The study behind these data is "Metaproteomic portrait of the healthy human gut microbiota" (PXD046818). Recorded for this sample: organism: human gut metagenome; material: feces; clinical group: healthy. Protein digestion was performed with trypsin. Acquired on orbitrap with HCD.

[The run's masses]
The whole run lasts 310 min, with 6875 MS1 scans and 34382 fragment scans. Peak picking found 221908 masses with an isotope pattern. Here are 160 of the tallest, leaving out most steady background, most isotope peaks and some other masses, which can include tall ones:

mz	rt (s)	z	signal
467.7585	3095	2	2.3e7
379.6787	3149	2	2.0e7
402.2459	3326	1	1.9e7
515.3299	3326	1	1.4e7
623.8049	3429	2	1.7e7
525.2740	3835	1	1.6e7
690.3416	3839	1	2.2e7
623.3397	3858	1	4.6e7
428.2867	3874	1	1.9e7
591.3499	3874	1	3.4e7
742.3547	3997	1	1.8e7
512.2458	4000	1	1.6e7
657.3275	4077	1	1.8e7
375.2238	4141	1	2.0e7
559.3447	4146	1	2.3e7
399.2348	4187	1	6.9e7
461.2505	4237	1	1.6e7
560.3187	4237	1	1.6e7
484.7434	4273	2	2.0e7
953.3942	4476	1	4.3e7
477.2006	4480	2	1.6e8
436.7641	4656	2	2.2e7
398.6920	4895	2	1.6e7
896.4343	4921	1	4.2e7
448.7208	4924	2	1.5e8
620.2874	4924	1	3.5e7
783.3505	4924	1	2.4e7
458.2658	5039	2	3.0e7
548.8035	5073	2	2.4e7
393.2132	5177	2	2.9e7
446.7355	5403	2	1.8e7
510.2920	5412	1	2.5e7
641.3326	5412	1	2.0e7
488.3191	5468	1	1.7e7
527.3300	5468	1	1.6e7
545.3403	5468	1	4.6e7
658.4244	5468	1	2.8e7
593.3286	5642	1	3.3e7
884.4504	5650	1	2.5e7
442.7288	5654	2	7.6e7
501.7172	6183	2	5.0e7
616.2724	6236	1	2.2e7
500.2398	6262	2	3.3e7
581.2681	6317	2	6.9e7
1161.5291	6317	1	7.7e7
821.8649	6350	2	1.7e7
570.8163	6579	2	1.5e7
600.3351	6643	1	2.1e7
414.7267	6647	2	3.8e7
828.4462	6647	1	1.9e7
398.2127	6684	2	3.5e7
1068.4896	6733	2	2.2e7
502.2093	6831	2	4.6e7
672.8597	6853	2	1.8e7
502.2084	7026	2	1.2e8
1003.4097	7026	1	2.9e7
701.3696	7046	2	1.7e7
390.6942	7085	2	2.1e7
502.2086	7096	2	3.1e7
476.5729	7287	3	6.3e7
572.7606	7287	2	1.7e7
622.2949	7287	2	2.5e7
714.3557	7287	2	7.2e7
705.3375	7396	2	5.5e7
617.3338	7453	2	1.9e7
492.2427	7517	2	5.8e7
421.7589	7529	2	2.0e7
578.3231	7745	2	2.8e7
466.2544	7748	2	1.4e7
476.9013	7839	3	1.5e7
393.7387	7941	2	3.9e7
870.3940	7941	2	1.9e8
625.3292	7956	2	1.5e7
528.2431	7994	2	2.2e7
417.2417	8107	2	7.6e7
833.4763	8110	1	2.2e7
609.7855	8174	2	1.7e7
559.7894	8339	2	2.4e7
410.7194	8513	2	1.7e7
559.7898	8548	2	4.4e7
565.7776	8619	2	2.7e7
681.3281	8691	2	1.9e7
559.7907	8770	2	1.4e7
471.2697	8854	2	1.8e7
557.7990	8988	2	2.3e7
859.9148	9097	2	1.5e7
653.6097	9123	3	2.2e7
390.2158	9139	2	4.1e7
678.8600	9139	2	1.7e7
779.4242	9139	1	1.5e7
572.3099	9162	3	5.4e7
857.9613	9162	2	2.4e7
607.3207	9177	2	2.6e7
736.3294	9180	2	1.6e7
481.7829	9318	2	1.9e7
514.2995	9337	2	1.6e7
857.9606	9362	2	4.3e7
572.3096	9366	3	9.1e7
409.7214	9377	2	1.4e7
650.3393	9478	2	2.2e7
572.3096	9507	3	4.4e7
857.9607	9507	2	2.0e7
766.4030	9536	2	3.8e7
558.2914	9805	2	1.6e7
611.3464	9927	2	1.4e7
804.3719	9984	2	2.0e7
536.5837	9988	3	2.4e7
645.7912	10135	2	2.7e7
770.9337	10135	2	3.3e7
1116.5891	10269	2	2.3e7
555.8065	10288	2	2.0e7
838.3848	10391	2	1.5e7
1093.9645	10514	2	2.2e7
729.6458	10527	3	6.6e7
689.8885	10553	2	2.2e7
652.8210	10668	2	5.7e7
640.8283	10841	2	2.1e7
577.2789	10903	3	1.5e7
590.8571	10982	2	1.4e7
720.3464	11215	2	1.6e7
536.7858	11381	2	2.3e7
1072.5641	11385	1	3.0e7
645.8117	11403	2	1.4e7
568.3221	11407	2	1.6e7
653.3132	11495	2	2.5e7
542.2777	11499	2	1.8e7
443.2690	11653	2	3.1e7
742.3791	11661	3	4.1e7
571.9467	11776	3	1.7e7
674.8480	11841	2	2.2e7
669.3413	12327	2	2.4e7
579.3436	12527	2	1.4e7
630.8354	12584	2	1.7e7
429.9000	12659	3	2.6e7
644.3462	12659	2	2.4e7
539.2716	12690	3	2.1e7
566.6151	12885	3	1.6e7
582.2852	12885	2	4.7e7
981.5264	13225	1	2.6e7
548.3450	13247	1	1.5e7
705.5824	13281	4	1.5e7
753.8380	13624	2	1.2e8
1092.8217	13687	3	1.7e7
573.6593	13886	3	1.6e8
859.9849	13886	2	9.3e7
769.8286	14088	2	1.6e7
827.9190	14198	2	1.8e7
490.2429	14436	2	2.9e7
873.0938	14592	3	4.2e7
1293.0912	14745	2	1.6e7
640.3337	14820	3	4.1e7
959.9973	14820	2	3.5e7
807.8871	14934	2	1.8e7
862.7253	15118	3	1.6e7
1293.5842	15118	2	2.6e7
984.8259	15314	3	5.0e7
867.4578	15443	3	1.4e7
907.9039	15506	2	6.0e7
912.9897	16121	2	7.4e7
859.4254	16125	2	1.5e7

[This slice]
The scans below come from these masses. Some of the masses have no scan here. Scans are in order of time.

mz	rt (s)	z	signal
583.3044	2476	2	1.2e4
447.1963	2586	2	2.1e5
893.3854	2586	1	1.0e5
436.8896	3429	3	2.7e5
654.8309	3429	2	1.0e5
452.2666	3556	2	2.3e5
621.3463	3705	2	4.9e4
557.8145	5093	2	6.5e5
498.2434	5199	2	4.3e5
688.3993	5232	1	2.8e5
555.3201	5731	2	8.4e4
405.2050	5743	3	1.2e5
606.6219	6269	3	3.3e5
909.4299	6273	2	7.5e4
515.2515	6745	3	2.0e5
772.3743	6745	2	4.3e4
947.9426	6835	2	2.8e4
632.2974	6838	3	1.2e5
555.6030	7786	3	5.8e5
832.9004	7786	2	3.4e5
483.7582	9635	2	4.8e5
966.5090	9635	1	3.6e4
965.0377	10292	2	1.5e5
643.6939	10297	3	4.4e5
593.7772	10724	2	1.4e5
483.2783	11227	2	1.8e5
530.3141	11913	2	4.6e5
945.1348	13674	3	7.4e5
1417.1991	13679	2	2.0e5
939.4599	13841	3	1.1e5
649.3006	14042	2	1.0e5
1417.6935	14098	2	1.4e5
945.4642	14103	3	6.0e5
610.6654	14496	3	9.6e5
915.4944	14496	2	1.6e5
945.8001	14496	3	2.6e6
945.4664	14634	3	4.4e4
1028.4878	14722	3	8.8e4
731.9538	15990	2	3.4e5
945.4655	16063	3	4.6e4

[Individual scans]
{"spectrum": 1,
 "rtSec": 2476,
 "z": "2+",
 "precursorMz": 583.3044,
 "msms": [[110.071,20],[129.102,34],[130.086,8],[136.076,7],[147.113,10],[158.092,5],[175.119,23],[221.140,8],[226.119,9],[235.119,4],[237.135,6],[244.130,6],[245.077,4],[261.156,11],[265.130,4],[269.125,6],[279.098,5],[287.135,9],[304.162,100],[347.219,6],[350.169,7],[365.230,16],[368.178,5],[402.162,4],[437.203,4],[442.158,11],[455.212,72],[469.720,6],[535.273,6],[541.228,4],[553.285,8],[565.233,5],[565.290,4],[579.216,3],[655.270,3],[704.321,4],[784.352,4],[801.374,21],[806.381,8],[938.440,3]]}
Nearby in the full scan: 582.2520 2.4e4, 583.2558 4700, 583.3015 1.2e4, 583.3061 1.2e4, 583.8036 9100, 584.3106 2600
Suggested sequence: KVHPNDDVNK (almost certain)
Assigned peaks: immonium H at 110.071; y1-H2O at 129.102; y1-NH3 at 130.086; y1 at 147.113; y2-NH3 at 244.130; y2 at 261.156; b3-H2O at 347.219; b3 at 365.230; internal PNDD at 442.158; y8^2 at 469.720; internal PNDDV at 541.228; internal PNDDVN at 655.270; y6 at 704.321; y7-NH3 at 784.352; y7 at 801.374; b7 at 806.381; y8 at 938.440

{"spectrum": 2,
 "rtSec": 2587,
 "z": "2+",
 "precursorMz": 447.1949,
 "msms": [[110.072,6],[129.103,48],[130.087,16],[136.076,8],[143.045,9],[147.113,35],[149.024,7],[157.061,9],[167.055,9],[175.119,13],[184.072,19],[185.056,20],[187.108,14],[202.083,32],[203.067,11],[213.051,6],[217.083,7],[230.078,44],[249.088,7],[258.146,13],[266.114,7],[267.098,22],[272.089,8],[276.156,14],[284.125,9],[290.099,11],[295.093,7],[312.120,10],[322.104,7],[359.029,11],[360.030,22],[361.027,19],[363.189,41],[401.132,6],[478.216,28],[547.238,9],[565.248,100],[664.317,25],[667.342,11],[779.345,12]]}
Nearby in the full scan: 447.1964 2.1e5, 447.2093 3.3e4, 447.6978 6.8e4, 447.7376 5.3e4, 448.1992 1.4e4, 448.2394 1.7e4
Suggested sequence: NDVSDSEK (almost certain)
Assigned peaks: y1-H2O at 129.103; y1-NH3 at 130.087; y1 at 147.113; internal SD-H2O at 185.056; internal VS at 187.108; a2 at 202.083; internal SD at 203.067; b2-NH3 at 213.051; internal SE at 217.083; b2 at 230.078; y2-H2O at 258.146; internal SDS-H2O at 272.089; y2 at 276.156; internal SDS at 290.099; b3-NH3 at 312.120; y3 at 363.189; y4 at 478.216; y5-H2O at 547.238; y5 at 565.248; y6 at 664.317; y7 at 779.345

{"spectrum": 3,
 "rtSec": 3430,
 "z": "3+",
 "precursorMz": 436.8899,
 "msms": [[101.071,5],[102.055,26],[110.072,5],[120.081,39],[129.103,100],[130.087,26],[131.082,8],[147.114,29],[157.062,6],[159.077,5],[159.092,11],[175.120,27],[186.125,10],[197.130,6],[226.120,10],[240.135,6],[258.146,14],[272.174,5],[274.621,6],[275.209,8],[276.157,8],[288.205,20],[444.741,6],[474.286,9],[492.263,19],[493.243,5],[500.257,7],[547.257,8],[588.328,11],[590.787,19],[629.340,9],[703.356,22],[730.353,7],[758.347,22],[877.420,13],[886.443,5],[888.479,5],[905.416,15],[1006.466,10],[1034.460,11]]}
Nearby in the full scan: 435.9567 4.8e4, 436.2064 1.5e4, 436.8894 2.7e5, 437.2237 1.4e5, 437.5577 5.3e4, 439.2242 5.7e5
Suggested sequence: KSAADRDAAFEK (almost certain)
Assigned peaks: immonium E at 102.055; immonium F at 120.081; y1-H2O at 129.103; y1-NH3 at 130.087; y1 at 147.114; y2-H2O at 258.146; y2 at 276.157; y11^2 at 590.787; b6 at 629.340; b9 at 886.443

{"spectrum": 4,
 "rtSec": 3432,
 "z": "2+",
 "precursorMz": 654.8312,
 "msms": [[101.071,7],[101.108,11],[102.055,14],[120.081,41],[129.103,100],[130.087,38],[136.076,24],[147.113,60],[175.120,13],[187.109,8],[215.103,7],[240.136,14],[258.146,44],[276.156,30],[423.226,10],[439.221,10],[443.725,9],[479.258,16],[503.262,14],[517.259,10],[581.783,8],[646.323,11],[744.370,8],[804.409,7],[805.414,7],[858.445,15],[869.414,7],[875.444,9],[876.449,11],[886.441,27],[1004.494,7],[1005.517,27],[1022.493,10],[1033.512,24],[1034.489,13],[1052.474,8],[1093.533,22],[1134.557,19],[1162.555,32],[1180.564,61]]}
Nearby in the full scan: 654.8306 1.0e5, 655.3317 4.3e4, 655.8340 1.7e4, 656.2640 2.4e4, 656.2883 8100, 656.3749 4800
The same neutral mass as scan 3, in a different charge state and at about the same time. Recurring here: scan 3's b9, y1 and y2.
Suggested sequence: KSAADRDAAFEK (almost certain)
Assigned peaks: a1 at 101.108; immonium E at 102.055; immonium F at 120.081; y1-H2O at 129.103; y1-NH3 at 130.087; y1 at 147.113; y2-H2O at 258.146; y2 at 276.156; y3 at 423.226; b9^2 at 443.725; b10^2 at 517.259; b11^2 at 581.783; precursor-NH3^2 at 646.323; b7 at 744.370; a9 at 858.445; b9-NH3 at 869.414; b9 at 886.441; a10 at 1005.517; y9 at 1022.493; b10 at 1033.512; y10 at 1093.533; a11 at 1134.557; b11 at 1162.555; y11 at 1180.564

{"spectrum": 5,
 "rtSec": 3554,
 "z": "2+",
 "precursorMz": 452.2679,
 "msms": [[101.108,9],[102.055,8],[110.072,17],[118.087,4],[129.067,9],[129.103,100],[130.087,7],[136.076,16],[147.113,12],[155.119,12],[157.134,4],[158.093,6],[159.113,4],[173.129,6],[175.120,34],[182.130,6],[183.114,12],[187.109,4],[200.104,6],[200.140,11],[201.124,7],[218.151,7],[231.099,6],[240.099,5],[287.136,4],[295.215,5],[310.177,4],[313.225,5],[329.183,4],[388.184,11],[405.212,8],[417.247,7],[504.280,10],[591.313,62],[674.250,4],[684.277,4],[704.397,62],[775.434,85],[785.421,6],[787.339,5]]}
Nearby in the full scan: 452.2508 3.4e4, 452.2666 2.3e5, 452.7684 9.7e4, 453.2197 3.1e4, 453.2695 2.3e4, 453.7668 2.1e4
Suggested sequence: KAISVTER (almost certain)
Assigned peaks: a1 at 101.108; immonium E at 102.055; y1-NH3 at 158.093; internal SV-CO at 159.113; internal IS-CO at 173.129; y1 at 175.120; b2-H2O at 182.130; b2-NH3 at 183.114; internal SV at 187.109; b2 at 200.140; internal IS at 201.124; internal TE at 231.099; y2-NH3 at 287.136; b3-H2O at 295.215; b3 at 313.225; y3-NH3 at 388.184; y3 at 405.212; y4 at 504.280; y5 at 591.313; y6 at 704.397; y7 at 775.434

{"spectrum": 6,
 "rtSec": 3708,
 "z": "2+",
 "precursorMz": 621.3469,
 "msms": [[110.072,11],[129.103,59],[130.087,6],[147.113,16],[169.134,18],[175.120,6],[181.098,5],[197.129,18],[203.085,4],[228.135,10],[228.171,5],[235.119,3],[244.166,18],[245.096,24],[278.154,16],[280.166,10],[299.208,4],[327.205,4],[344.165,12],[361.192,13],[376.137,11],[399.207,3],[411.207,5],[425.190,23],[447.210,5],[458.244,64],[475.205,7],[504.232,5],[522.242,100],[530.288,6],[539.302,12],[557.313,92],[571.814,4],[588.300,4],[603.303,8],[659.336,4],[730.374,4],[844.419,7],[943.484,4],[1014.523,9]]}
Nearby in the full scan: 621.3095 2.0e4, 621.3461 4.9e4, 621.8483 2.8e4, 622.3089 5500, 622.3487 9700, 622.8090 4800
Suggested sequence: VKAVNAAGASEPK (highly likely)
Assigned peaks: y1-H2O at 129.103; y1-NH3 at 130.087; y1 at 147.113; b2 at 228.171; y2 at 244.166; b3 at 299.208; y12^2 at 571.814; y6 at 588.300; y7 at 659.336; y8 at 730.374; y9 at 844.419; y10 at 943.484; y11 at 1014.523

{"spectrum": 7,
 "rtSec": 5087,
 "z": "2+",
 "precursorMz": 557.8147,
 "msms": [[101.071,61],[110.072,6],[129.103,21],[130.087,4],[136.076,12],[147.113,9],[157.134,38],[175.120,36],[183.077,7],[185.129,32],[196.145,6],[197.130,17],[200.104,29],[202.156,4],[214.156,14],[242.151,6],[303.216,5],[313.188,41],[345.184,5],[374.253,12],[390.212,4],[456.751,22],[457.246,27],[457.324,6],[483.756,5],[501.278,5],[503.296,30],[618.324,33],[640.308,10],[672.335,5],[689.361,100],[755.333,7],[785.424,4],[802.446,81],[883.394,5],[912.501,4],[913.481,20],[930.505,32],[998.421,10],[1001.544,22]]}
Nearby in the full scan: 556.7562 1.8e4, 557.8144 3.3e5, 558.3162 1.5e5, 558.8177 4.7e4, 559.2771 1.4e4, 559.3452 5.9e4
Suggested sequence: LAQLADEAKR (almost certain)
Assigned peaks: immonium Q at 101.071; a2 at 157.134; y1 at 175.120; b2 at 185.129; internal AQ at 200.104; internal QL-CO at 214.156; internal QL at 242.151; y2 at 303.216; b3 at 313.188; y6^2 at 345.184; y3 at 374.253; y8-H2O^2 at 456.751; y8-NH3^2 at 457.246; y9^2 at 501.278; y4 at 503.296; y5 at 618.324; y6-NH3 at 672.335; y6 at 689.361; y7-NH3 at 785.424; y7 at 802.446; y8-H2O at 912.501; y8-NH3 at 913.481; y8 at 930.505; y9 at 1001.544

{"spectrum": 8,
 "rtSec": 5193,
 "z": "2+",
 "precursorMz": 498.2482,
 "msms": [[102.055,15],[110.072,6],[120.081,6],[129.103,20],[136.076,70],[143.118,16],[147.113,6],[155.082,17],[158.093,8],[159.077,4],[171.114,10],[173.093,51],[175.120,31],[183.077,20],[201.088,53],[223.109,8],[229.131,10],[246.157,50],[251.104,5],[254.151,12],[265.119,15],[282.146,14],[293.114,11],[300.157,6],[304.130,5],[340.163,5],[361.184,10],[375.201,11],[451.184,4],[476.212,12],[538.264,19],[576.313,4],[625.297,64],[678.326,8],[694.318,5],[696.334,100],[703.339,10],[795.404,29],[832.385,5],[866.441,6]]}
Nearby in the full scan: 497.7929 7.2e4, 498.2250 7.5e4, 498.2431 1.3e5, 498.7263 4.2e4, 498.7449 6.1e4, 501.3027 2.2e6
Suggested sequence: EAVASYEAR (highly likely)
Assigned peaks: a1 at 102.055; immonium Y at 136.076; internal AV-CO at 143.118; y1-NH3 at 158.093; internal AS at 159.077; internal AV at 171.114; a2 at 173.093; y1 at 175.120; b2-H2O at 183.077; b2 at 201.088; internal SY-CO at 223.109; y2-NH3 at 229.131; y2 at 246.157; internal SY at 251.104; internal YE-CO at 265.119; b3-H2O at 282.146; internal YE at 293.114; b3 at 300.157; y3 at 375.201; internal ASYE at 451.184; y4 at 538.264; y5 at 625.297; y6-H2O at 678.326; y6 at 696.334; y7 at 795.404; y8 at 866.441

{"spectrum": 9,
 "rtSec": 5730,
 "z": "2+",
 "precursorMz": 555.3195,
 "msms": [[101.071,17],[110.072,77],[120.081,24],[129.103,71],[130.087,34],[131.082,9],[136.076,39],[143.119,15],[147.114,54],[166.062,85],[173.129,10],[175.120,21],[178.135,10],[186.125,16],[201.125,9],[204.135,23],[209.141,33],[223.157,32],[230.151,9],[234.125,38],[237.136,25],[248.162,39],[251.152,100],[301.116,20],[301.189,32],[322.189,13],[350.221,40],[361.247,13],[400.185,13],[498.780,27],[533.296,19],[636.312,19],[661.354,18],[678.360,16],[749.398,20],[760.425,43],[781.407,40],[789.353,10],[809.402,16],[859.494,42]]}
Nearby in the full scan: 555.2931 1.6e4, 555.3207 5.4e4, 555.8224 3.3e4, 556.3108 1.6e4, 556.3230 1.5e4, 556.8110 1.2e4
Suggested sequence: IHVVQGDITK (almost certain)
Assigned peaks: immonium Q at 101.071; immonium H at 110.072; y1-H2O at 129.103; y1-NH3 at 130.087; y1 at 147.114; internal HV-CO at 209.141; a2 at 223.157; y2-H2O at 230.151; internal HV at 237.136; y2 at 248.162; b2 at 251.152; internal QGD at 301.116; b3 at 350.221; y3 at 361.247; internal VQGD at 400.185; y9^2 at 498.780; y5 at 533.296; y6 at 661.354; b7 at 749.398; y7 at 760.425; y8 at 859.494

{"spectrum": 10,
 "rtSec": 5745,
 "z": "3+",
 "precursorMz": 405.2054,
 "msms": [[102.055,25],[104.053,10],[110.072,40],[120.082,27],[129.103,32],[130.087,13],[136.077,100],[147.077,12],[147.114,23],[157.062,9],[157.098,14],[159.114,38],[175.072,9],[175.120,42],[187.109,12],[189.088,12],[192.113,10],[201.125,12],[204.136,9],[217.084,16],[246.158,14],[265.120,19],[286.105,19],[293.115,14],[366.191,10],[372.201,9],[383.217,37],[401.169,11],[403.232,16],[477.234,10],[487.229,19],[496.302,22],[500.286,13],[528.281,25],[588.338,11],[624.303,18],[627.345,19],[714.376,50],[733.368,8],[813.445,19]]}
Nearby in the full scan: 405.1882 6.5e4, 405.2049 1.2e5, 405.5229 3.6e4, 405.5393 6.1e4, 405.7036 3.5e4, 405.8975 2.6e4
Suggested sequence: PSSEVSMIHAR (almost certain)
Assigned peaks: immonium E at 102.055; immonium M at 104.053; immonium H at 110.072; a2 at 157.098; y1 at 175.120; y3^2 at 192.113; y2 at 246.158; y3-NH3 at 366.191; y3 at 383.217; b4 at 401.169; y4 at 496.302; y5 at 627.345; y6 at 714.376; y7 at 813.445

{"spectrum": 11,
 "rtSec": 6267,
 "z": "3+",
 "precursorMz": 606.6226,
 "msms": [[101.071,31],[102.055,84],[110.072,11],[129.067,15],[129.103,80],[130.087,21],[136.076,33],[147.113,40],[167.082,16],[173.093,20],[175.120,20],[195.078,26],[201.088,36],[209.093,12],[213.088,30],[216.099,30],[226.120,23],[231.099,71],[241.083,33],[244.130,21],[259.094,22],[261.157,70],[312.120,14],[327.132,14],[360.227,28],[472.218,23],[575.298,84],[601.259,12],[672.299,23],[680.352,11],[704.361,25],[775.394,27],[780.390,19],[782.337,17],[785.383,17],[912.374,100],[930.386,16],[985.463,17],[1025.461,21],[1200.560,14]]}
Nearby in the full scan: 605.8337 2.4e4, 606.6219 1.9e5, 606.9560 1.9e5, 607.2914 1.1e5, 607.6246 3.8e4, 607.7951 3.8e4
Suggested sequence: EEAEERADIAESQVNK (almost certain)
Assigned peaks: immonium Q at 101.071; a1 at 102.055; y1-H2O at 129.103; y1-NH3 at 130.087; y1 at 147.113; internal EA-CO at 173.093; internal EA at 201.088; internal SQ at 216.099; a2 at 231.099; b2-H2O at 241.083; y2-NH3 at 244.130; b2 at 259.094; y2 at 261.157; b3-H2O at 312.120; y3 at 360.227; internal ERAD at 472.218; y12^2 at 680.352; y6 at 704.361; y7 at 775.394; y14^2 at 780.390; b8-H2O at 912.374; b8 at 930.386; b9-H2O at 1025.461

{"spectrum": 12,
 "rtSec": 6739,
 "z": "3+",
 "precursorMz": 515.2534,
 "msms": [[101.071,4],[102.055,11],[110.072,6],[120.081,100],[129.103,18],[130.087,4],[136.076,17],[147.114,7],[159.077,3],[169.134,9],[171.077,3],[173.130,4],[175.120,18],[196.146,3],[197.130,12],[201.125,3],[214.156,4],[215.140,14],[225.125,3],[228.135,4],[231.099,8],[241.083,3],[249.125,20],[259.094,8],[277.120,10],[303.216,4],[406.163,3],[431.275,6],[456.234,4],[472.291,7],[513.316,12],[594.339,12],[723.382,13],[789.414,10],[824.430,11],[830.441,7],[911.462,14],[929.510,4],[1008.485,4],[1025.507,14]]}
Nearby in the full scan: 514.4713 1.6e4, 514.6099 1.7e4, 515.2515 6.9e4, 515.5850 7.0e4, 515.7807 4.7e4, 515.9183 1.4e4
Suggested sequence: FEELNSTEYQKR (almost certain)
Assigned peaks: immonium Q at 101.071; immonium E at 102.055; immonium F at 120.081; immonium Y at 136.076; y1 at 175.120; internal LN at 228.135; internal TE at 231.099; internal EE-H2O at 241.083; a2 at 249.125; internal EE at 259.094; b2 at 277.120; y2 at 303.216; b3 at 406.163; y3 at 431.275; y7^2 at 456.234; y4 at 594.339; y5 at 723.382; y6 at 824.430; y7 at 911.462; y8-NH3 at 1008.485; y8 at 1025.507

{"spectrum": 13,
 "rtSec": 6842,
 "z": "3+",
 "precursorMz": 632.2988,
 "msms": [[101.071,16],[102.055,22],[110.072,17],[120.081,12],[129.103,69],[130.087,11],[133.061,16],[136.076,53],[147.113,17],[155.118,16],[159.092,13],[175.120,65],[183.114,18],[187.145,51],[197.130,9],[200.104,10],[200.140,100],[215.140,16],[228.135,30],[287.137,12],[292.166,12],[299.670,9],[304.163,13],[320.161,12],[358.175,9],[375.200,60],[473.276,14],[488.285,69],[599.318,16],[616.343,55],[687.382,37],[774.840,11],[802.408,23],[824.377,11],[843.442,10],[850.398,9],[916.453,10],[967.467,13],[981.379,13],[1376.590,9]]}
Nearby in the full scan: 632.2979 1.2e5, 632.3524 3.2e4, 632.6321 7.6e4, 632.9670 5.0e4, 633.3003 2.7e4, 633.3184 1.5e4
Suggested sequence: NLYKESDENDAQIAER (almost certain)
Assigned peaks: immonium Q at 101.071; immonium E at 102.055; immonium Y at 136.076; y1 at 175.120; internal AQ at 200.104; a2 at 200.140; b2 at 228.135; y2-NH3 at 287.137; internal YK at 292.166; y5-H2O^2 at 299.670; y2 at 304.163; y3-NH3 at 358.175; y3 at 375.200; y4 at 488.285; y5-NH3 at 599.318; y5 at 616.343; y6 at 687.382; y7 at 802.408; b7 at 850.398; y8 at 916.453; y12 at 1376.590

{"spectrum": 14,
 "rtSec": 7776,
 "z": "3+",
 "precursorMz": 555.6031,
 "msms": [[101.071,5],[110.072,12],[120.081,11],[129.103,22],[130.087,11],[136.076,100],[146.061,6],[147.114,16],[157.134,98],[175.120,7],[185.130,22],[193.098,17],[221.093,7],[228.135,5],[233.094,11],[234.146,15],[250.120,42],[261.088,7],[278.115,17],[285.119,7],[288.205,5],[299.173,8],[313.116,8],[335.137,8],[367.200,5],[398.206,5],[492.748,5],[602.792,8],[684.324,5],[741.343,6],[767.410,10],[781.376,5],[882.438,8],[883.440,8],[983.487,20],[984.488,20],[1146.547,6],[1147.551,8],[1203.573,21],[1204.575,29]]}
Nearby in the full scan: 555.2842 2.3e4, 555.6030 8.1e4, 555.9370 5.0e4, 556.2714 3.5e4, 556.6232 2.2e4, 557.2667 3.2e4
Suggested sequence: AINYGYTDDRVYSK (almost certain)
Assigned peaks: y1-H2O at 129.103; y1-NH3 at 130.087; immonium Y at 136.076; y1 at 147.114; a2 at 157.134; b2 at 185.130; internal YG-CO at 193.098; internal YG at 221.093; internal IN at 228.135; y2 at 234.146; internal NY-CO at 250.120; internal NY at 278.115; b3 at 299.173; internal NYG at 335.137; y6 at 767.410; y7 at 882.438; y7 M+1 at 883.440; y8 at 983.487; y8 M+1 at 984.488; y9 at 1146.547; y9 M+1 at 1147.551; y10 at 1203.573; y10 M+1 at 1204.575

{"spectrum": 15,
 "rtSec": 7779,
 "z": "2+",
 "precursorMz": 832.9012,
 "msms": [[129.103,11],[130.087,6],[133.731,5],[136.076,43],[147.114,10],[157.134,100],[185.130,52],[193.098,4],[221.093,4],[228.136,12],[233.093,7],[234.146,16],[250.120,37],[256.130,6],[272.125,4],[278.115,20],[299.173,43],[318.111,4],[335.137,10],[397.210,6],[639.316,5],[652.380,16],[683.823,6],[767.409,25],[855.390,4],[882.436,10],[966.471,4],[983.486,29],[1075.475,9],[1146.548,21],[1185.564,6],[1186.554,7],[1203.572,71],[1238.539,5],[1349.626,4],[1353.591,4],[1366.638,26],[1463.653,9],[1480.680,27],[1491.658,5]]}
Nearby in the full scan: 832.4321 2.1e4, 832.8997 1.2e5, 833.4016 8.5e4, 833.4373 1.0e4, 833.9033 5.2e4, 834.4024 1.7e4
The same neutral mass as scan 14, in a different charge state and at about the same time. The peaks in common include scan 14's b3, y1, y2, y6, y7, y8, y9 and y10.
Suggested sequence: AINYGYTDDRVYSK (almost certain)
Assigned peaks: y1-H2O at 129.103; y1-NH3 at 130.087; immonium Y at 136.076; y1 at 147.114; a2 at 157.134; b2 at 185.130; internal YG-CO at 193.098; internal YG at 221.093; internal IN at 228.136; y2 at 234.146; internal NY-CO at 250.120; internal NY at 278.115; b3 at 299.173; internal NYG at 335.137; y3 at 397.210; y5 at 652.380; y11^2 at 683.823; y6 at 767.409; y7 at 882.436; y8 at 983.486; y9 at 1146.548; y10-H2O at 1185.564; y10-NH3 at 1186.554; y10 at 1203.572; y11 at 1366.638; y12-NH3 at 1463.653; y12 at 1480.680

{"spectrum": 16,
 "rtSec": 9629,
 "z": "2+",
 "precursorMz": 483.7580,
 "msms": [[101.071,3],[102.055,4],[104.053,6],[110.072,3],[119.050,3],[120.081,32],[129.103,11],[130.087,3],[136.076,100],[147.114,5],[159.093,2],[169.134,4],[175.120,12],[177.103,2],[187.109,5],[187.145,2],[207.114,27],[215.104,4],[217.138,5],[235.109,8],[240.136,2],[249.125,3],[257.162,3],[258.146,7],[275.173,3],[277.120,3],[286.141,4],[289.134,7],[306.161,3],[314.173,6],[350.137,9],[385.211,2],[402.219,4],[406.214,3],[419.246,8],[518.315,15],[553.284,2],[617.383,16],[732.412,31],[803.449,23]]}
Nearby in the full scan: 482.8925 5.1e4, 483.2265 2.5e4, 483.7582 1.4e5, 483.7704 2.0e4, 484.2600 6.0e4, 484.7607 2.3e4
Suggested sequence: YADVVLMR (almost certain)
Assigned peaks: immonium M at 104.053; immonium Y at 136.076; y1 at 175.120; internal DV-CO at 187.109; a2 at 207.114; internal DV at 215.104; b2 at 235.109; internal ADV at 286.141; y2-NH3 at 289.134; y2 at 306.161; internal DVV at 314.173; b3 at 350.137; internal ADVV at 385.211; y3-NH3 at 402.219; y3 at 419.246; y4 at 518.315; y5 at 617.383; y6 at 732.412; y7 at 803.449

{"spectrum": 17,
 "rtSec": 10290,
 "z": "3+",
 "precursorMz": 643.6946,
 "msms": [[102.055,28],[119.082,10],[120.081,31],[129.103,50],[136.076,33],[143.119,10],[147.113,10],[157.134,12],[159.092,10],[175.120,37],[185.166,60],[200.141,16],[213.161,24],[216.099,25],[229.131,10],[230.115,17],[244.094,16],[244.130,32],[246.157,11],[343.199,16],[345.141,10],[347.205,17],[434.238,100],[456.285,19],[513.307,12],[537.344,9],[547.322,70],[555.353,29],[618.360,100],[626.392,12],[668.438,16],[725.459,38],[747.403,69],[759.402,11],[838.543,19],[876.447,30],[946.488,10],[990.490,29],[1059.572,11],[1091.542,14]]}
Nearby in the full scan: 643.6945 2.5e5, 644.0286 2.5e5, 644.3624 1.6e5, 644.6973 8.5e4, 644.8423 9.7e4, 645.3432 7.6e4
Suggested sequence: LVDKVIGITNEEAISTAR (almost certain)
Assigned peaks: immonium E at 102.055; y1 at 175.120; a2 at 185.166; b2 at 213.161; internal TN at 216.099; y2-NH3 at 229.131; internal NE at 244.094; internal DK at 244.130; y2 at 246.157; internal VDK at 343.199; internal TNE at 345.141; y3 at 347.205; y4 at 434.238; b4 at 456.285; b5-H2O at 537.344; y5 at 547.322; b5 at 555.353; y6 at 618.360; b6 at 668.438; b7 at 725.459; y7 at 747.403; b8 at 838.543; y8 at 876.447; y9 at 990.490; y10 at 1091.542

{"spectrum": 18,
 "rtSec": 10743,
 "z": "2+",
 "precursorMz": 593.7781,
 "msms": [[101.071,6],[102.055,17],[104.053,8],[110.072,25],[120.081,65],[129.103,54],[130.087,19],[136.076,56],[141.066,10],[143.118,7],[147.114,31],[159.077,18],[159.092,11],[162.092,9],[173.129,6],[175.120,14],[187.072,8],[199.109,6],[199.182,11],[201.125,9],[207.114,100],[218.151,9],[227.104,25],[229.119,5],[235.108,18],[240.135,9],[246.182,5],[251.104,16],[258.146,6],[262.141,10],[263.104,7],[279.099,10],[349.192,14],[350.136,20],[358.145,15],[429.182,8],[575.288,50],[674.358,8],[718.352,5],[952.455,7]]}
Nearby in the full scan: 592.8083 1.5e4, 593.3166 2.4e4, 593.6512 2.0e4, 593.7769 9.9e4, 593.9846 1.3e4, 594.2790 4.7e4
Suggested sequence: SFDYVPEMAK (almost certain)
Assigned peaks: immonium E at 102.055; immonium M at 104.053; immonium F at 120.081; y1-H2O at 129.103; y1-NH3 at 130.087; immonium Y at 136.076; y1 at 147.114; internal PE-CO at 199.109; y2-NH3 at 201.125; a2 at 207.114; y2 at 218.151; internal PE at 227.104; b2 at 235.108; internal DY-CO at 251.104; internal FD at 263.104; internal DY at 279.099; y3 at 349.192; b3 at 350.136; internal PEM at 358.145; internal PEMA at 429.182; y5 at 575.288; y6 at 674.358; y8 at 952.455

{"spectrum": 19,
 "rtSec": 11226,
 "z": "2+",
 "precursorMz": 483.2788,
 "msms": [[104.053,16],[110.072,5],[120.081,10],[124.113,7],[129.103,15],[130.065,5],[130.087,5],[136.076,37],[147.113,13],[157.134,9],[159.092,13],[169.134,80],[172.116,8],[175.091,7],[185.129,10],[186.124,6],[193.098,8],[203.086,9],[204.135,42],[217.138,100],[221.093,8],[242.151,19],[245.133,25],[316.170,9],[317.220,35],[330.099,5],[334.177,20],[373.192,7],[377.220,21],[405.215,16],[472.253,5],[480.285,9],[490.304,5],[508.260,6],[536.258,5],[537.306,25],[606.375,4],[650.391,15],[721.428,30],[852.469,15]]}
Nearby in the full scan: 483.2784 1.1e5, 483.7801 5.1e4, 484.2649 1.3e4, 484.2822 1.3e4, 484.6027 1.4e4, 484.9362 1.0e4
Suggested sequence: IMALGYLGK (almost certain)
Assigned peaks: immonium M at 104.053; y1-H2O at 129.103; y1-NH3 at 130.087; immonium Y at 136.076; y1 at 147.113; internal AL-CO at 157.134; internal MA-CO at 175.091; internal AL at 185.129; y2-H2O at 186.124; internal GY-CO at 193.098; internal MA at 203.086; y2 at 204.135; a2 at 217.138; internal GY at 221.093; internal ALG at 242.151; b2 at 245.133; b3 at 316.170; y3 at 317.220; internal LGY at 334.177; internal MALG at 373.192; internal ALGY at 405.215; y4 at 480.285; y5 at 537.306; y6 at 650.391; y7 at 721.428; y8 at 852.469

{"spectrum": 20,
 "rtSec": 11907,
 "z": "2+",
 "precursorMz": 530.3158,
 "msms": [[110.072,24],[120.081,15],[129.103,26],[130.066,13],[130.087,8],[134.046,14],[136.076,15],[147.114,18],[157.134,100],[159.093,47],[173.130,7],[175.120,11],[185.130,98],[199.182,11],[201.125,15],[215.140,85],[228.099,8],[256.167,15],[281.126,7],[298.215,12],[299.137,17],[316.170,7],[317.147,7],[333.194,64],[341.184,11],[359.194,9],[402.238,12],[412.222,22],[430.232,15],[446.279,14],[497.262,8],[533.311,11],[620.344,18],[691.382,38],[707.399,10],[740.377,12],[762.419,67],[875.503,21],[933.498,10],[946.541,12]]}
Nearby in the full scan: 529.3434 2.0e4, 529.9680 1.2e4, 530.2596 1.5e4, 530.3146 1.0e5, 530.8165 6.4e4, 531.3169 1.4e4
Suggested sequence: LAIAASSLWK (almost certain)
Assigned peaks: y1-H2O at 129.103; y1-NH3 at 130.087; y1 at 147.114; a2 at 157.134; immonium W at 159.093; internal SL-CO at 173.130; b2 at 185.130; internal SL at 201.125; internal AIA at 256.167; b3 at 298.215; y2-NH3 at 316.170; internal AASS at 317.147; y2 at 333.194; internal ASSL at 359.194; y3 at 446.279; y4 at 533.311; y5 at 620.344; y6 at 691.382; y7 at 762.419; y8 at 875.503; y9 at 946.541

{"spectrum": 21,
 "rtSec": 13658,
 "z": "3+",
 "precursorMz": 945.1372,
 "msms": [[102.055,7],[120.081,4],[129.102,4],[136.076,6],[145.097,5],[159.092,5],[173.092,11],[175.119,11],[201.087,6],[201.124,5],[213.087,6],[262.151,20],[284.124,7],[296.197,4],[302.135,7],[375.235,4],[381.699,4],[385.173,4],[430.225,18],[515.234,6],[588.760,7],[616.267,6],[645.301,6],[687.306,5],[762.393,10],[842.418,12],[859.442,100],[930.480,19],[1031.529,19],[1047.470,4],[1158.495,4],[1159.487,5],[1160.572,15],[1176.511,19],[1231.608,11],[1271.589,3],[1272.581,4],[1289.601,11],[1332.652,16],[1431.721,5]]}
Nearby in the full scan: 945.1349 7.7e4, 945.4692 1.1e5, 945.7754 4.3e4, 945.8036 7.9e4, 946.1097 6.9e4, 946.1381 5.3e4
Suggested sequence: ATNGSGQATSTAELLVTAETAPPNFTQR (almost certain)
Assigned peaks: immonium E at 102.055; immonium F at 120.081; a2 at 145.097; b2 at 173.092; y1 at 175.119; internal AE at 201.087; internal VT at 201.124; internal TAE-H2O at 284.124; internal TAE at 302.135; y6^2 at 381.699; y7^2 at 430.225; b7 at 616.267; b8 at 687.306; y6 at 762.393; y7-NH3 at 842.418; y7 at 859.442; y8 at 930.480; y9 at 1031.529; b12 at 1047.470; b13-H2O at 1158.495; b13-NH3 at 1159.487; y10 at 1160.572; b13 at 1176.511; y11 at 1231.608; b14-H2O at 1271.589; b14-NH3 at 1272.581; b14 at 1289.601; y12 at 1332.652; y13 at 1431.721

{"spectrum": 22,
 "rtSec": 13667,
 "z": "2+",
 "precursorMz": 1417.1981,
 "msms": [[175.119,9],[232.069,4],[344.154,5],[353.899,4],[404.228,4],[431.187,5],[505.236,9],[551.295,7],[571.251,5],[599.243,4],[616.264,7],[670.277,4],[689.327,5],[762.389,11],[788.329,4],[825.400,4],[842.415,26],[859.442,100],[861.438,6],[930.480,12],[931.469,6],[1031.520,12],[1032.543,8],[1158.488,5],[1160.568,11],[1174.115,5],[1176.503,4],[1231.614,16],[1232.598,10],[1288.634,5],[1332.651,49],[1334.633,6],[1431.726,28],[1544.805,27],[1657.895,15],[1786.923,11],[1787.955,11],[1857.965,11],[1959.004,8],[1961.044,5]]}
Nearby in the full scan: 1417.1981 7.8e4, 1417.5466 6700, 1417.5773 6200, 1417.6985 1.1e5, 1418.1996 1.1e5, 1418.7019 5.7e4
The same neutral mass as scan 21, in a different charge state and at about the same time. Shared peaks include scan 21's y6, y7, y8, y9, y10, y11, y12 and y13.
Suggested sequence: ATNGSGQATSTAELLVTAETAPPNFTQR (almost certain)
Assigned peaks: y1 at 175.119; b4 at 344.154; y3 at 404.228; b5 at 431.187; y4 at 551.295; b7-NH3 at 599.243; b7 at 616.264; b8-NH3 at 670.277; y6 at 762.389; y7-NH3 at 842.415; y7 at 859.442; y8 at 930.480; y9 at 1031.520; b13-H2O at 1158.488; y10 at 1160.568; b13 at 1176.503; y11 at 1231.614; y12 at 1332.651; y13 at 1431.726; y14 at 1544.805; y15 at 1657.895; y16 at 1786.923; y17 at 1857.965; y18 at 1959.004

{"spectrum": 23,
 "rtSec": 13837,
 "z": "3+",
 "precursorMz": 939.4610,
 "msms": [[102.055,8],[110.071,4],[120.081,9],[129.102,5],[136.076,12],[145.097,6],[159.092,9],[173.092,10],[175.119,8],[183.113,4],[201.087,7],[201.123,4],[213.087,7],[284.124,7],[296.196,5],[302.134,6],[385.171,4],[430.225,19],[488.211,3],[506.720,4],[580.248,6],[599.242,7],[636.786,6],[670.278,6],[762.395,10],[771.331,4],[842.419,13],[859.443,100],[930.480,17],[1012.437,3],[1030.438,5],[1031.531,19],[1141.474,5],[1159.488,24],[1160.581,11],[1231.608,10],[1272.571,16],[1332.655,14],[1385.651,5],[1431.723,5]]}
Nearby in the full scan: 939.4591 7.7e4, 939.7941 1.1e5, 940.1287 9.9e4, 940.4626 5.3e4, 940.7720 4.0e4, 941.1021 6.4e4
Suggested sequence: ATNGSGQ[Ammonia-loss]ATSTAELLVTAETAPPNFTQR (less likely); or ATN[Ammonia-loss]GSGQATSTAELLVTAETAPPNFTQR (less likely)
The site of the modification is ambiguous.
Assigned peaks, assuming the first: immonium E at 102.055; immonium F at 120.081; a2 at 145.097; b2 at 173.092; y1 at 175.119; internal VT-H2O at 183.113; internal AE at 201.087; internal VT at 201.123; internal Q[Ammonia-loss]AT at 284.124; internal TAE at 302.134; y7^2 at 430.225; b6 at 488.211; b7 at 599.242; b8 at 670.278; y6 at 762.395; b9 at 771.331; y7-NH3 at 842.419; y7 at 859.443; y8 at 930.480; b12-H2O at 1012.437; b12 at 1030.438; y9 at 1031.531; b13-H2O at 1141.474; b13 at 1159.488; y11 at 1231.608; b14 at 1272.571; y12 at 1332.655; b15 at 1385.651; y13 at 1431.723

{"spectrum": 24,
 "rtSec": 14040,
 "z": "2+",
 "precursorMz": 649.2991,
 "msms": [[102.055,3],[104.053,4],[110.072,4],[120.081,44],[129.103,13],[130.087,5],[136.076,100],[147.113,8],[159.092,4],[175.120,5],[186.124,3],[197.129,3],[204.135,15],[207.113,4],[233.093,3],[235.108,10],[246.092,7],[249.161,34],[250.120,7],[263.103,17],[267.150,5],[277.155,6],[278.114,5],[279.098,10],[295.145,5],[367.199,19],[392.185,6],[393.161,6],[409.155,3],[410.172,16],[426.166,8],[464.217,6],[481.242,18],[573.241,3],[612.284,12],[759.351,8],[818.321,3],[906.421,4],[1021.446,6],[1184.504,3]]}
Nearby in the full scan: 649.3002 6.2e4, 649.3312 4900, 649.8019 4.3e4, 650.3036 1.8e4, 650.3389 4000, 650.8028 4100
Suggested sequence: IYDFFMNYGK (almost certain)
Assigned peaks: immonium M at 104.053; immonium F at 120.081; y1-H2O at 129.103; y1-NH3 at 130.087; immonium Y at 136.076; y1 at 147.113; y2-H2O at 186.124; y2 at 204.135; internal DF-CO at 235.108; internal MN at 246.092; a2 at 249.161; internal NY-CO at 250.120; internal DF at 263.103; internal FF-CO at 267.150; b2 at 277.155; internal NY at 278.114; internal YD at 279.098; internal FF at 295.145; y3 at 367.199; b3 at 392.185; internal FMN at 393.161; internal MNY at 409.155; internal DFF at 410.172; internal YDF at 426.166; y4-NH3 at 464.217; y4 at 481.242; y5 at 612.284; y6 at 759.351; y7 at 906.421; y8 at 1021.446; y9 at 1184.504

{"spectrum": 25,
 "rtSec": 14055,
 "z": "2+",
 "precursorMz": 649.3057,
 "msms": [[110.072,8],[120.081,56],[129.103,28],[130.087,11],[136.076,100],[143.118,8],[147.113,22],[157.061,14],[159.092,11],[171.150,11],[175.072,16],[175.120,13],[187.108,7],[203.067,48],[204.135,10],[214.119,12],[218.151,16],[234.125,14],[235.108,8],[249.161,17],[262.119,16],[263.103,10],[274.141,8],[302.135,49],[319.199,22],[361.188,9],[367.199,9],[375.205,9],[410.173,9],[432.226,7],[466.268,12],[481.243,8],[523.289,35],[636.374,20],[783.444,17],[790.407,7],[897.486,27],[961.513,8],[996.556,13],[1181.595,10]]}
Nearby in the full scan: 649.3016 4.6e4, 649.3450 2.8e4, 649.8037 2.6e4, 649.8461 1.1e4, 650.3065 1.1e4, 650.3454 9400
Same precursor as scan 24 and at about the same time. The peaks in common include scan 24's y1, y2, y3 and y4.
Suggested sequence: IYDFFMNYGK (highly likely)
Assigned peaks: immonium F at 120.081; y1-H2O at 129.103; y1-NH3 at 130.087; immonium Y at 136.076; y1 at 147.113; y2-NH3 at 187.108; y2 at 204.135; a2 at 249.161; y3 at 367.199; internal DFF at 410.173; y4 at 481.243

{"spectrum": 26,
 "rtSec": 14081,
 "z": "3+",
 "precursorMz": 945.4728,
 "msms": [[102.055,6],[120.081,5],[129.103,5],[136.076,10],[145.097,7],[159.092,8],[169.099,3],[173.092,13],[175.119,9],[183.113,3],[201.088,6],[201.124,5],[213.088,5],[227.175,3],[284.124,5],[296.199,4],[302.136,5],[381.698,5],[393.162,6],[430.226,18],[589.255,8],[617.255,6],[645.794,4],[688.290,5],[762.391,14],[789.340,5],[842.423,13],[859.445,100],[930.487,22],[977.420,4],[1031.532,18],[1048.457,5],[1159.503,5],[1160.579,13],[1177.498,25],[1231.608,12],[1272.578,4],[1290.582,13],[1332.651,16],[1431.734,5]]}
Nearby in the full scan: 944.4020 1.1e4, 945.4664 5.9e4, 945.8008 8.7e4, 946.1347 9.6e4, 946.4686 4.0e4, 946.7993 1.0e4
Against scan 21, this peptide measures about 1.01 Da heavier. Shared peaks include that scan's y7, y7^2, y8, y9, y10, y11, y12 and y13. Moved by the same mass: scan 21's b12 to 1048.457, b13 to 1177.498, b14 to 1290.582.
Suggested sequence: ATN[Deamidated]GSGQATSTAELLVTAETAPPNFTQR (highly likely)
Assigned peaks: immonium E at 102.055; immonium F at 120.081; a2 at 145.097; internal AP at 169.099; b2 at 173.092; y1 at 175.119; internal VT-H2O at 183.113; internal AE at 201.088; internal VT at 201.124; internal LL at 227.175; internal TAE-H2O at 284.124; internal TAE at 302.136; y6^2 at 381.698; y7^2 at 430.226; a7 at 589.255; b7 at 617.255; b8 at 688.290; y6 at 762.391; b9 at 789.340; y7-NH3 at 842.423; y7 at 859.445; y8 at 930.487; b11 at 977.420; y9 at 1031.532; b12 at 1048.457; b13-H2O at 1159.503; y10 at 1160.579; b13 at 1177.498; y11 at 1231.608; b14-H2O at 1272.578; b14 at 1290.582; y12 at 1332.651; y13 at 1431.734

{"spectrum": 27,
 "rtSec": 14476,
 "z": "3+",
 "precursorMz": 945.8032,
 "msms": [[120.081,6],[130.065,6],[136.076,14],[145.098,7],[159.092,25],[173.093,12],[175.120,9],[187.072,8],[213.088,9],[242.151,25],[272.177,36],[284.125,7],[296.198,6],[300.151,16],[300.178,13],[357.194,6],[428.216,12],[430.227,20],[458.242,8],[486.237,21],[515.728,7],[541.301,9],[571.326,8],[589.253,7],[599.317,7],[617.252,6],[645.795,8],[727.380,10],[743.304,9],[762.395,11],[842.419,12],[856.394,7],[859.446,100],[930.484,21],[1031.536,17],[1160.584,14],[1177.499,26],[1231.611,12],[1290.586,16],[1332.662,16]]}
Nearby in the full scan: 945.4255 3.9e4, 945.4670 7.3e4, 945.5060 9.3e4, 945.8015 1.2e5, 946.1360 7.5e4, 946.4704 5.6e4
Suggested sequence: ATN[Deamidated]GSGQATSTAELLVTAETAPPNFTQR selected as M+1 (highly likely)
Assigned peaks: immonium F at 120.081; a2 at 145.098; b2 at 173.093; y1 at 175.120; y7^2 at 430.227; b7 at 617.252; y6 at 762.395; y7-NH3 at 842.419; y7 at 859.446; y8 at 930.484; y9 at 1031.536; y10 at 1160.584; b13 at 1177.499; y11 at 1231.611; b14 at 1290.586; y12 at 1332.662

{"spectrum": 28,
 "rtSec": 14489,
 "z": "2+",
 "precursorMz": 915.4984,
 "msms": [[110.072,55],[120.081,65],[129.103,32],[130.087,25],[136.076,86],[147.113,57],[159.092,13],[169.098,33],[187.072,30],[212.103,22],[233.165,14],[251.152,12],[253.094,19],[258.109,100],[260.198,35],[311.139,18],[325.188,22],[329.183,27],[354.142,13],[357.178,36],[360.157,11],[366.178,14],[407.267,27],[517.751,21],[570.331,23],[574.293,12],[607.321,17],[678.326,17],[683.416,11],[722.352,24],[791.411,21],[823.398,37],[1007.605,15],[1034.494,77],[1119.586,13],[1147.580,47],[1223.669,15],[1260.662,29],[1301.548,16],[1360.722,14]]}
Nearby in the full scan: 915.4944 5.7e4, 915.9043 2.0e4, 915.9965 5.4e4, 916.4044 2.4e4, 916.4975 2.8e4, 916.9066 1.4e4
Suggested sequence: ADAVLHDTPNILYFIK (almost certain)
Assigned peaks: immonium H at 110.072; immonium F at 120.081; y1-H2O at 129.103; y1-NH3 at 130.087; immonium Y at 136.076; y1 at 147.113; b2 at 187.072; internal PN at 212.103; internal LH at 251.152; internal HD at 253.094; b3 at 258.109; y2 at 260.198; internal YF at 311.139; internal PNI at 325.188; a4 at 329.183; internal HDT at 354.142; b4 at 357.178; internal LHD at 366.178; y3 at 407.267; b10^2 at 517.751; y4 at 570.331; b11^2 at 574.293; b6 at 607.321; y5 at 683.416; b7 at 722.352; b8 at 823.398; y8 at 1007.605; b10 at 1034.494; a11 at 1119.586; b11 at 1147.580; y10 at 1223.669; b12 at 1260.662; y11 at 1360.722

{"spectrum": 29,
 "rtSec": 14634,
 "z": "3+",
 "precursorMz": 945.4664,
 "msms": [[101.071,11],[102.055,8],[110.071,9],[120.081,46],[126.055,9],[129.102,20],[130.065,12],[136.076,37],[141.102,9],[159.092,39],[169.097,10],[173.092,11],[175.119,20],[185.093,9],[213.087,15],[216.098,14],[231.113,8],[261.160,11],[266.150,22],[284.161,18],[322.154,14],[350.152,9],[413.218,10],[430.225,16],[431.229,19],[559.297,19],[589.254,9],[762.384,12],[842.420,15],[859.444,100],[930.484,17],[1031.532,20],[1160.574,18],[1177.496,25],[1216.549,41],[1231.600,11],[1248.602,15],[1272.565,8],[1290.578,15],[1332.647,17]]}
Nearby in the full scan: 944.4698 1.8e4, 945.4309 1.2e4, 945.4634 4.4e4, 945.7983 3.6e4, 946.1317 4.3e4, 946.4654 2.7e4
The same precursor as scan 26, but 9 min later. Recurring here: that scan's y6, y7, y7^2, y8, y9, y10, y11 and y12.
Suggested sequence: ATN[Deamidated]GSGQATSTAELLVTAETAPPNFTQR (highly likely)
Assigned peaks: immonium Q at 101.071; immonium E at 102.055; immonium F at 120.081; internal AP-CO at 141.102; internal AP at 169.097; b2 at 173.092; y1 at 175.119; internal APP at 266.150; y7^2 at 430.225; y6 at 762.384; y7-NH3 at 842.420; y7 at 859.444; y8 at 930.484; y9 at 1031.532; y10 at 1160.574; b13 at 1177.496; y11 at 1231.600; b14-H2O at 1272.565; b14 at 1290.578; y12 at 1332.647

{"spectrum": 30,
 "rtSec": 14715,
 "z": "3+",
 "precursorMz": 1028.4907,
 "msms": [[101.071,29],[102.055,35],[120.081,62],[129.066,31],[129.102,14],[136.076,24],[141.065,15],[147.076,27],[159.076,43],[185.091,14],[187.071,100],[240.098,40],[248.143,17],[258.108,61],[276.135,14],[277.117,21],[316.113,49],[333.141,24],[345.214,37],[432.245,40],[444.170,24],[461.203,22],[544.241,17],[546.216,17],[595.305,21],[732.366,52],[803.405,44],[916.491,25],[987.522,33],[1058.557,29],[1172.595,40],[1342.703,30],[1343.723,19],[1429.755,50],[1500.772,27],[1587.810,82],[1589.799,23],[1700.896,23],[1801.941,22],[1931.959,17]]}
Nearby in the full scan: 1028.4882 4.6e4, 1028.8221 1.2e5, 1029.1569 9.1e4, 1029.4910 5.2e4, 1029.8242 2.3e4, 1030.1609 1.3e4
Suggested sequence: GEEQFSSGPSFETISASGLNAALAHYSPTK (almost certain)
Assigned peaks: immonium Q at 101.071; immonium E at 102.055; immonium F at 120.081; y1-H2O at 129.102; immonium Y at 136.076; a2 at 159.076; internal PS at 185.091; b2 at 187.071; internal EQ-H2O at 240.098; internal EQ at 258.108; internal QF at 276.135; internal FE at 277.117; b3 at 316.113; y3 at 345.214; y4 at 432.245; b4 at 444.170; internal PSFE at 461.203; y5 at 595.305; y6 at 732.366; y7 at 803.405; y8 at 916.491; y9 at 987.522; y10 at 1058.557; y11 at 1172.595; y13 at 1342.703; y14 at 1429.755; y15 at 1500.772; y16 at 1587.810; y17 at 1700.896; y18 at 1801.941

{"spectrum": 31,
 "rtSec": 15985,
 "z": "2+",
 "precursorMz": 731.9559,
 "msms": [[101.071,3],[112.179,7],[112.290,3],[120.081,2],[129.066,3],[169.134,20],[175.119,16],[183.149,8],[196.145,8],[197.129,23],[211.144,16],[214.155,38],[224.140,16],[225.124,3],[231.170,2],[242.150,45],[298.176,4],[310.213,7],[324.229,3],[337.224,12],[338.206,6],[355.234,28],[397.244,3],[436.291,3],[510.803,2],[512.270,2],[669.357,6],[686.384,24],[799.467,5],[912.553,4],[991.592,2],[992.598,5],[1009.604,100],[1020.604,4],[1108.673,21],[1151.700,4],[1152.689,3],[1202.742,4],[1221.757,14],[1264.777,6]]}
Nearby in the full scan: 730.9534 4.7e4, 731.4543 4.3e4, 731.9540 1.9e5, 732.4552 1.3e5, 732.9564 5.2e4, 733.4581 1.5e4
Suggested sequence: QLIVPLIPSIVDR (almost certain)
Assigned peaks: a1 at 101.071; internal VP-CO at 169.134; y1 at 175.119; internal PL-CO at 183.149; internal VP at 197.129; internal PL at 211.144; a2 at 214.155; b2-H2O at 224.140; b2-NH3 at 225.124; b2 at 242.150; internal IPS at 298.176; internal IVP at 310.213; internal PLI at 324.229; b3-H2O at 337.224; b3-NH3 at 338.206; b3 at 355.234; internal PSIV at 397.244; b4-H2O at 436.291; internal PSIVD at 512.270; y6-NH3 at 669.357; y6 at 686.384; y7 at 799.467; y8 at 912.553; y9-H2O at 991.592; y9 at 1009.604; y10 at 1108.673; y11 at 1221.757

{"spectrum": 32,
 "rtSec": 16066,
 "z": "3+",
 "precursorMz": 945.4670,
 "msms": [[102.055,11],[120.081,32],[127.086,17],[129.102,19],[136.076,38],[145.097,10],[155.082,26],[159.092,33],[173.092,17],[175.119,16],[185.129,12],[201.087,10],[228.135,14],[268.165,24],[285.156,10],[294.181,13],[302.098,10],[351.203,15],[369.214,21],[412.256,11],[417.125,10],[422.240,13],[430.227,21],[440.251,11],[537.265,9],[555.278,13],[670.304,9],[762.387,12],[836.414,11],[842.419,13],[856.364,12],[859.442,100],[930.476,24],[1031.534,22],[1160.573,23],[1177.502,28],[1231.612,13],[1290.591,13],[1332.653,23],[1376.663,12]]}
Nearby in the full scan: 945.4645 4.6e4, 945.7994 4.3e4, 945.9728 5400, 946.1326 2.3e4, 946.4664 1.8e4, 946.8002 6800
Same precursor as scan 29, but 24 min later. Shared peaks include scan 29's y6, y7, y7^2, y8, y9, y10, y11 and y12.
Suggested sequence: ATN[Deamidated]GSGQATSTAELLVTAETAPPNFTQR (more likely than not)
Assigned peaks: immonium E at 102.055; immonium F at 120.081; a2 at 145.097; b2-H2O at 155.082; b2 at 173.092; y1 at 175.119; internal AE at 201.087; y7^2 at 430.227; y6 at 762.387; y7-NH3 at 842.419; y7 at 859.442; y8 at 930.476; y9 at 1031.534; y10 at 1160.573; b13 at 1177.502; y11 at 1231.612; b14 at 1290.591; y12 at 1332.653

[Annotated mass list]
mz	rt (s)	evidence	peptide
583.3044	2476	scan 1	KVHPNDDVNK
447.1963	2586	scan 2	NDVSDSEK
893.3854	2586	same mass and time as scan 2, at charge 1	NDVSDSEK
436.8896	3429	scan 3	KSAADRDAAFEK
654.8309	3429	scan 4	KSAADRDAAFEK
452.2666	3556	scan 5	KAISVTER
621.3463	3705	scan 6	VKAVNAAGASEPK
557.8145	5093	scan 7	LAQLADEAKR
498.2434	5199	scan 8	EAVASYEAR
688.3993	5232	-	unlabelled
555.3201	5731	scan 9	IHVVQGDITK
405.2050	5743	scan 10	PSSEVSMIHAR
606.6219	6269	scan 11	EEAEERADIAESQVNK
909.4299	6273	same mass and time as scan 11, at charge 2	EEAEERADIAESQVNK
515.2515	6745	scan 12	FEELNSTEYQKR
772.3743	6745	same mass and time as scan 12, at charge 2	FEELNSTEYQKR
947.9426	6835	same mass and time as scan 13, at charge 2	NLYKESDENDAQIAER
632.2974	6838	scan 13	NLYKESDENDAQIAER
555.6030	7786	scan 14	AINYGYTDDRVYSK
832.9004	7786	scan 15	AINYGYTDDRVYSK
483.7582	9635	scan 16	YADVVLMR
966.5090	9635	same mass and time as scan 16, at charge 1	YADVVLMR
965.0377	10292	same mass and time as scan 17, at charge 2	LVDKVIGITNEEAISTAR
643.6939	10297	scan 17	LVDKVIGITNEEAISTAR
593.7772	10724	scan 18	SFDYVPEMAK
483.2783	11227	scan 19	IMALGYLGK
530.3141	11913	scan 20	LAIAASSLWK
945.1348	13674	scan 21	ATNGSGQATSTAELLVTAETAPPNFTQR
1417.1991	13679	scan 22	ATNGSGQATSTAELLVTAETAPPNFTQR
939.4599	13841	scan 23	ATNGSGQ[Ammonia-loss]ATSTAELLVTAETAPPNFTQR (only a guess)
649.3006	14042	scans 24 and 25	IYDFFMNYGK
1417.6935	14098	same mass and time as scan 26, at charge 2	ATN[Deamidated]GSGQATSTAELLVTAETAPPNFTQR
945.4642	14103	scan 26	ATN[Deamidated]GSGQATSTAELLVTAETAPPNFTQR
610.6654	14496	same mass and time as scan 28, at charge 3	ADAVLHDTPNILYFIK
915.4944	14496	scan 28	ADAVLHDTPNILYFIK
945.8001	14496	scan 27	ATN[Deamidated]GSGQATSTAELLVTAETAPPNFTQR selected as M+1
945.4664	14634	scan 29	ATN[Deamidated]GSGQATSTAELLVTAETAPPNFTQR
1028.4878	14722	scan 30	GEEQFSSGPSFETISASGLNAALAHYSPTK
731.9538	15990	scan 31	QLIVPLIPSIVDR
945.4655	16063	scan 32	ATN[Deamidated]GSGQATSTAELLVTAETAPPNFTQR (uncertain)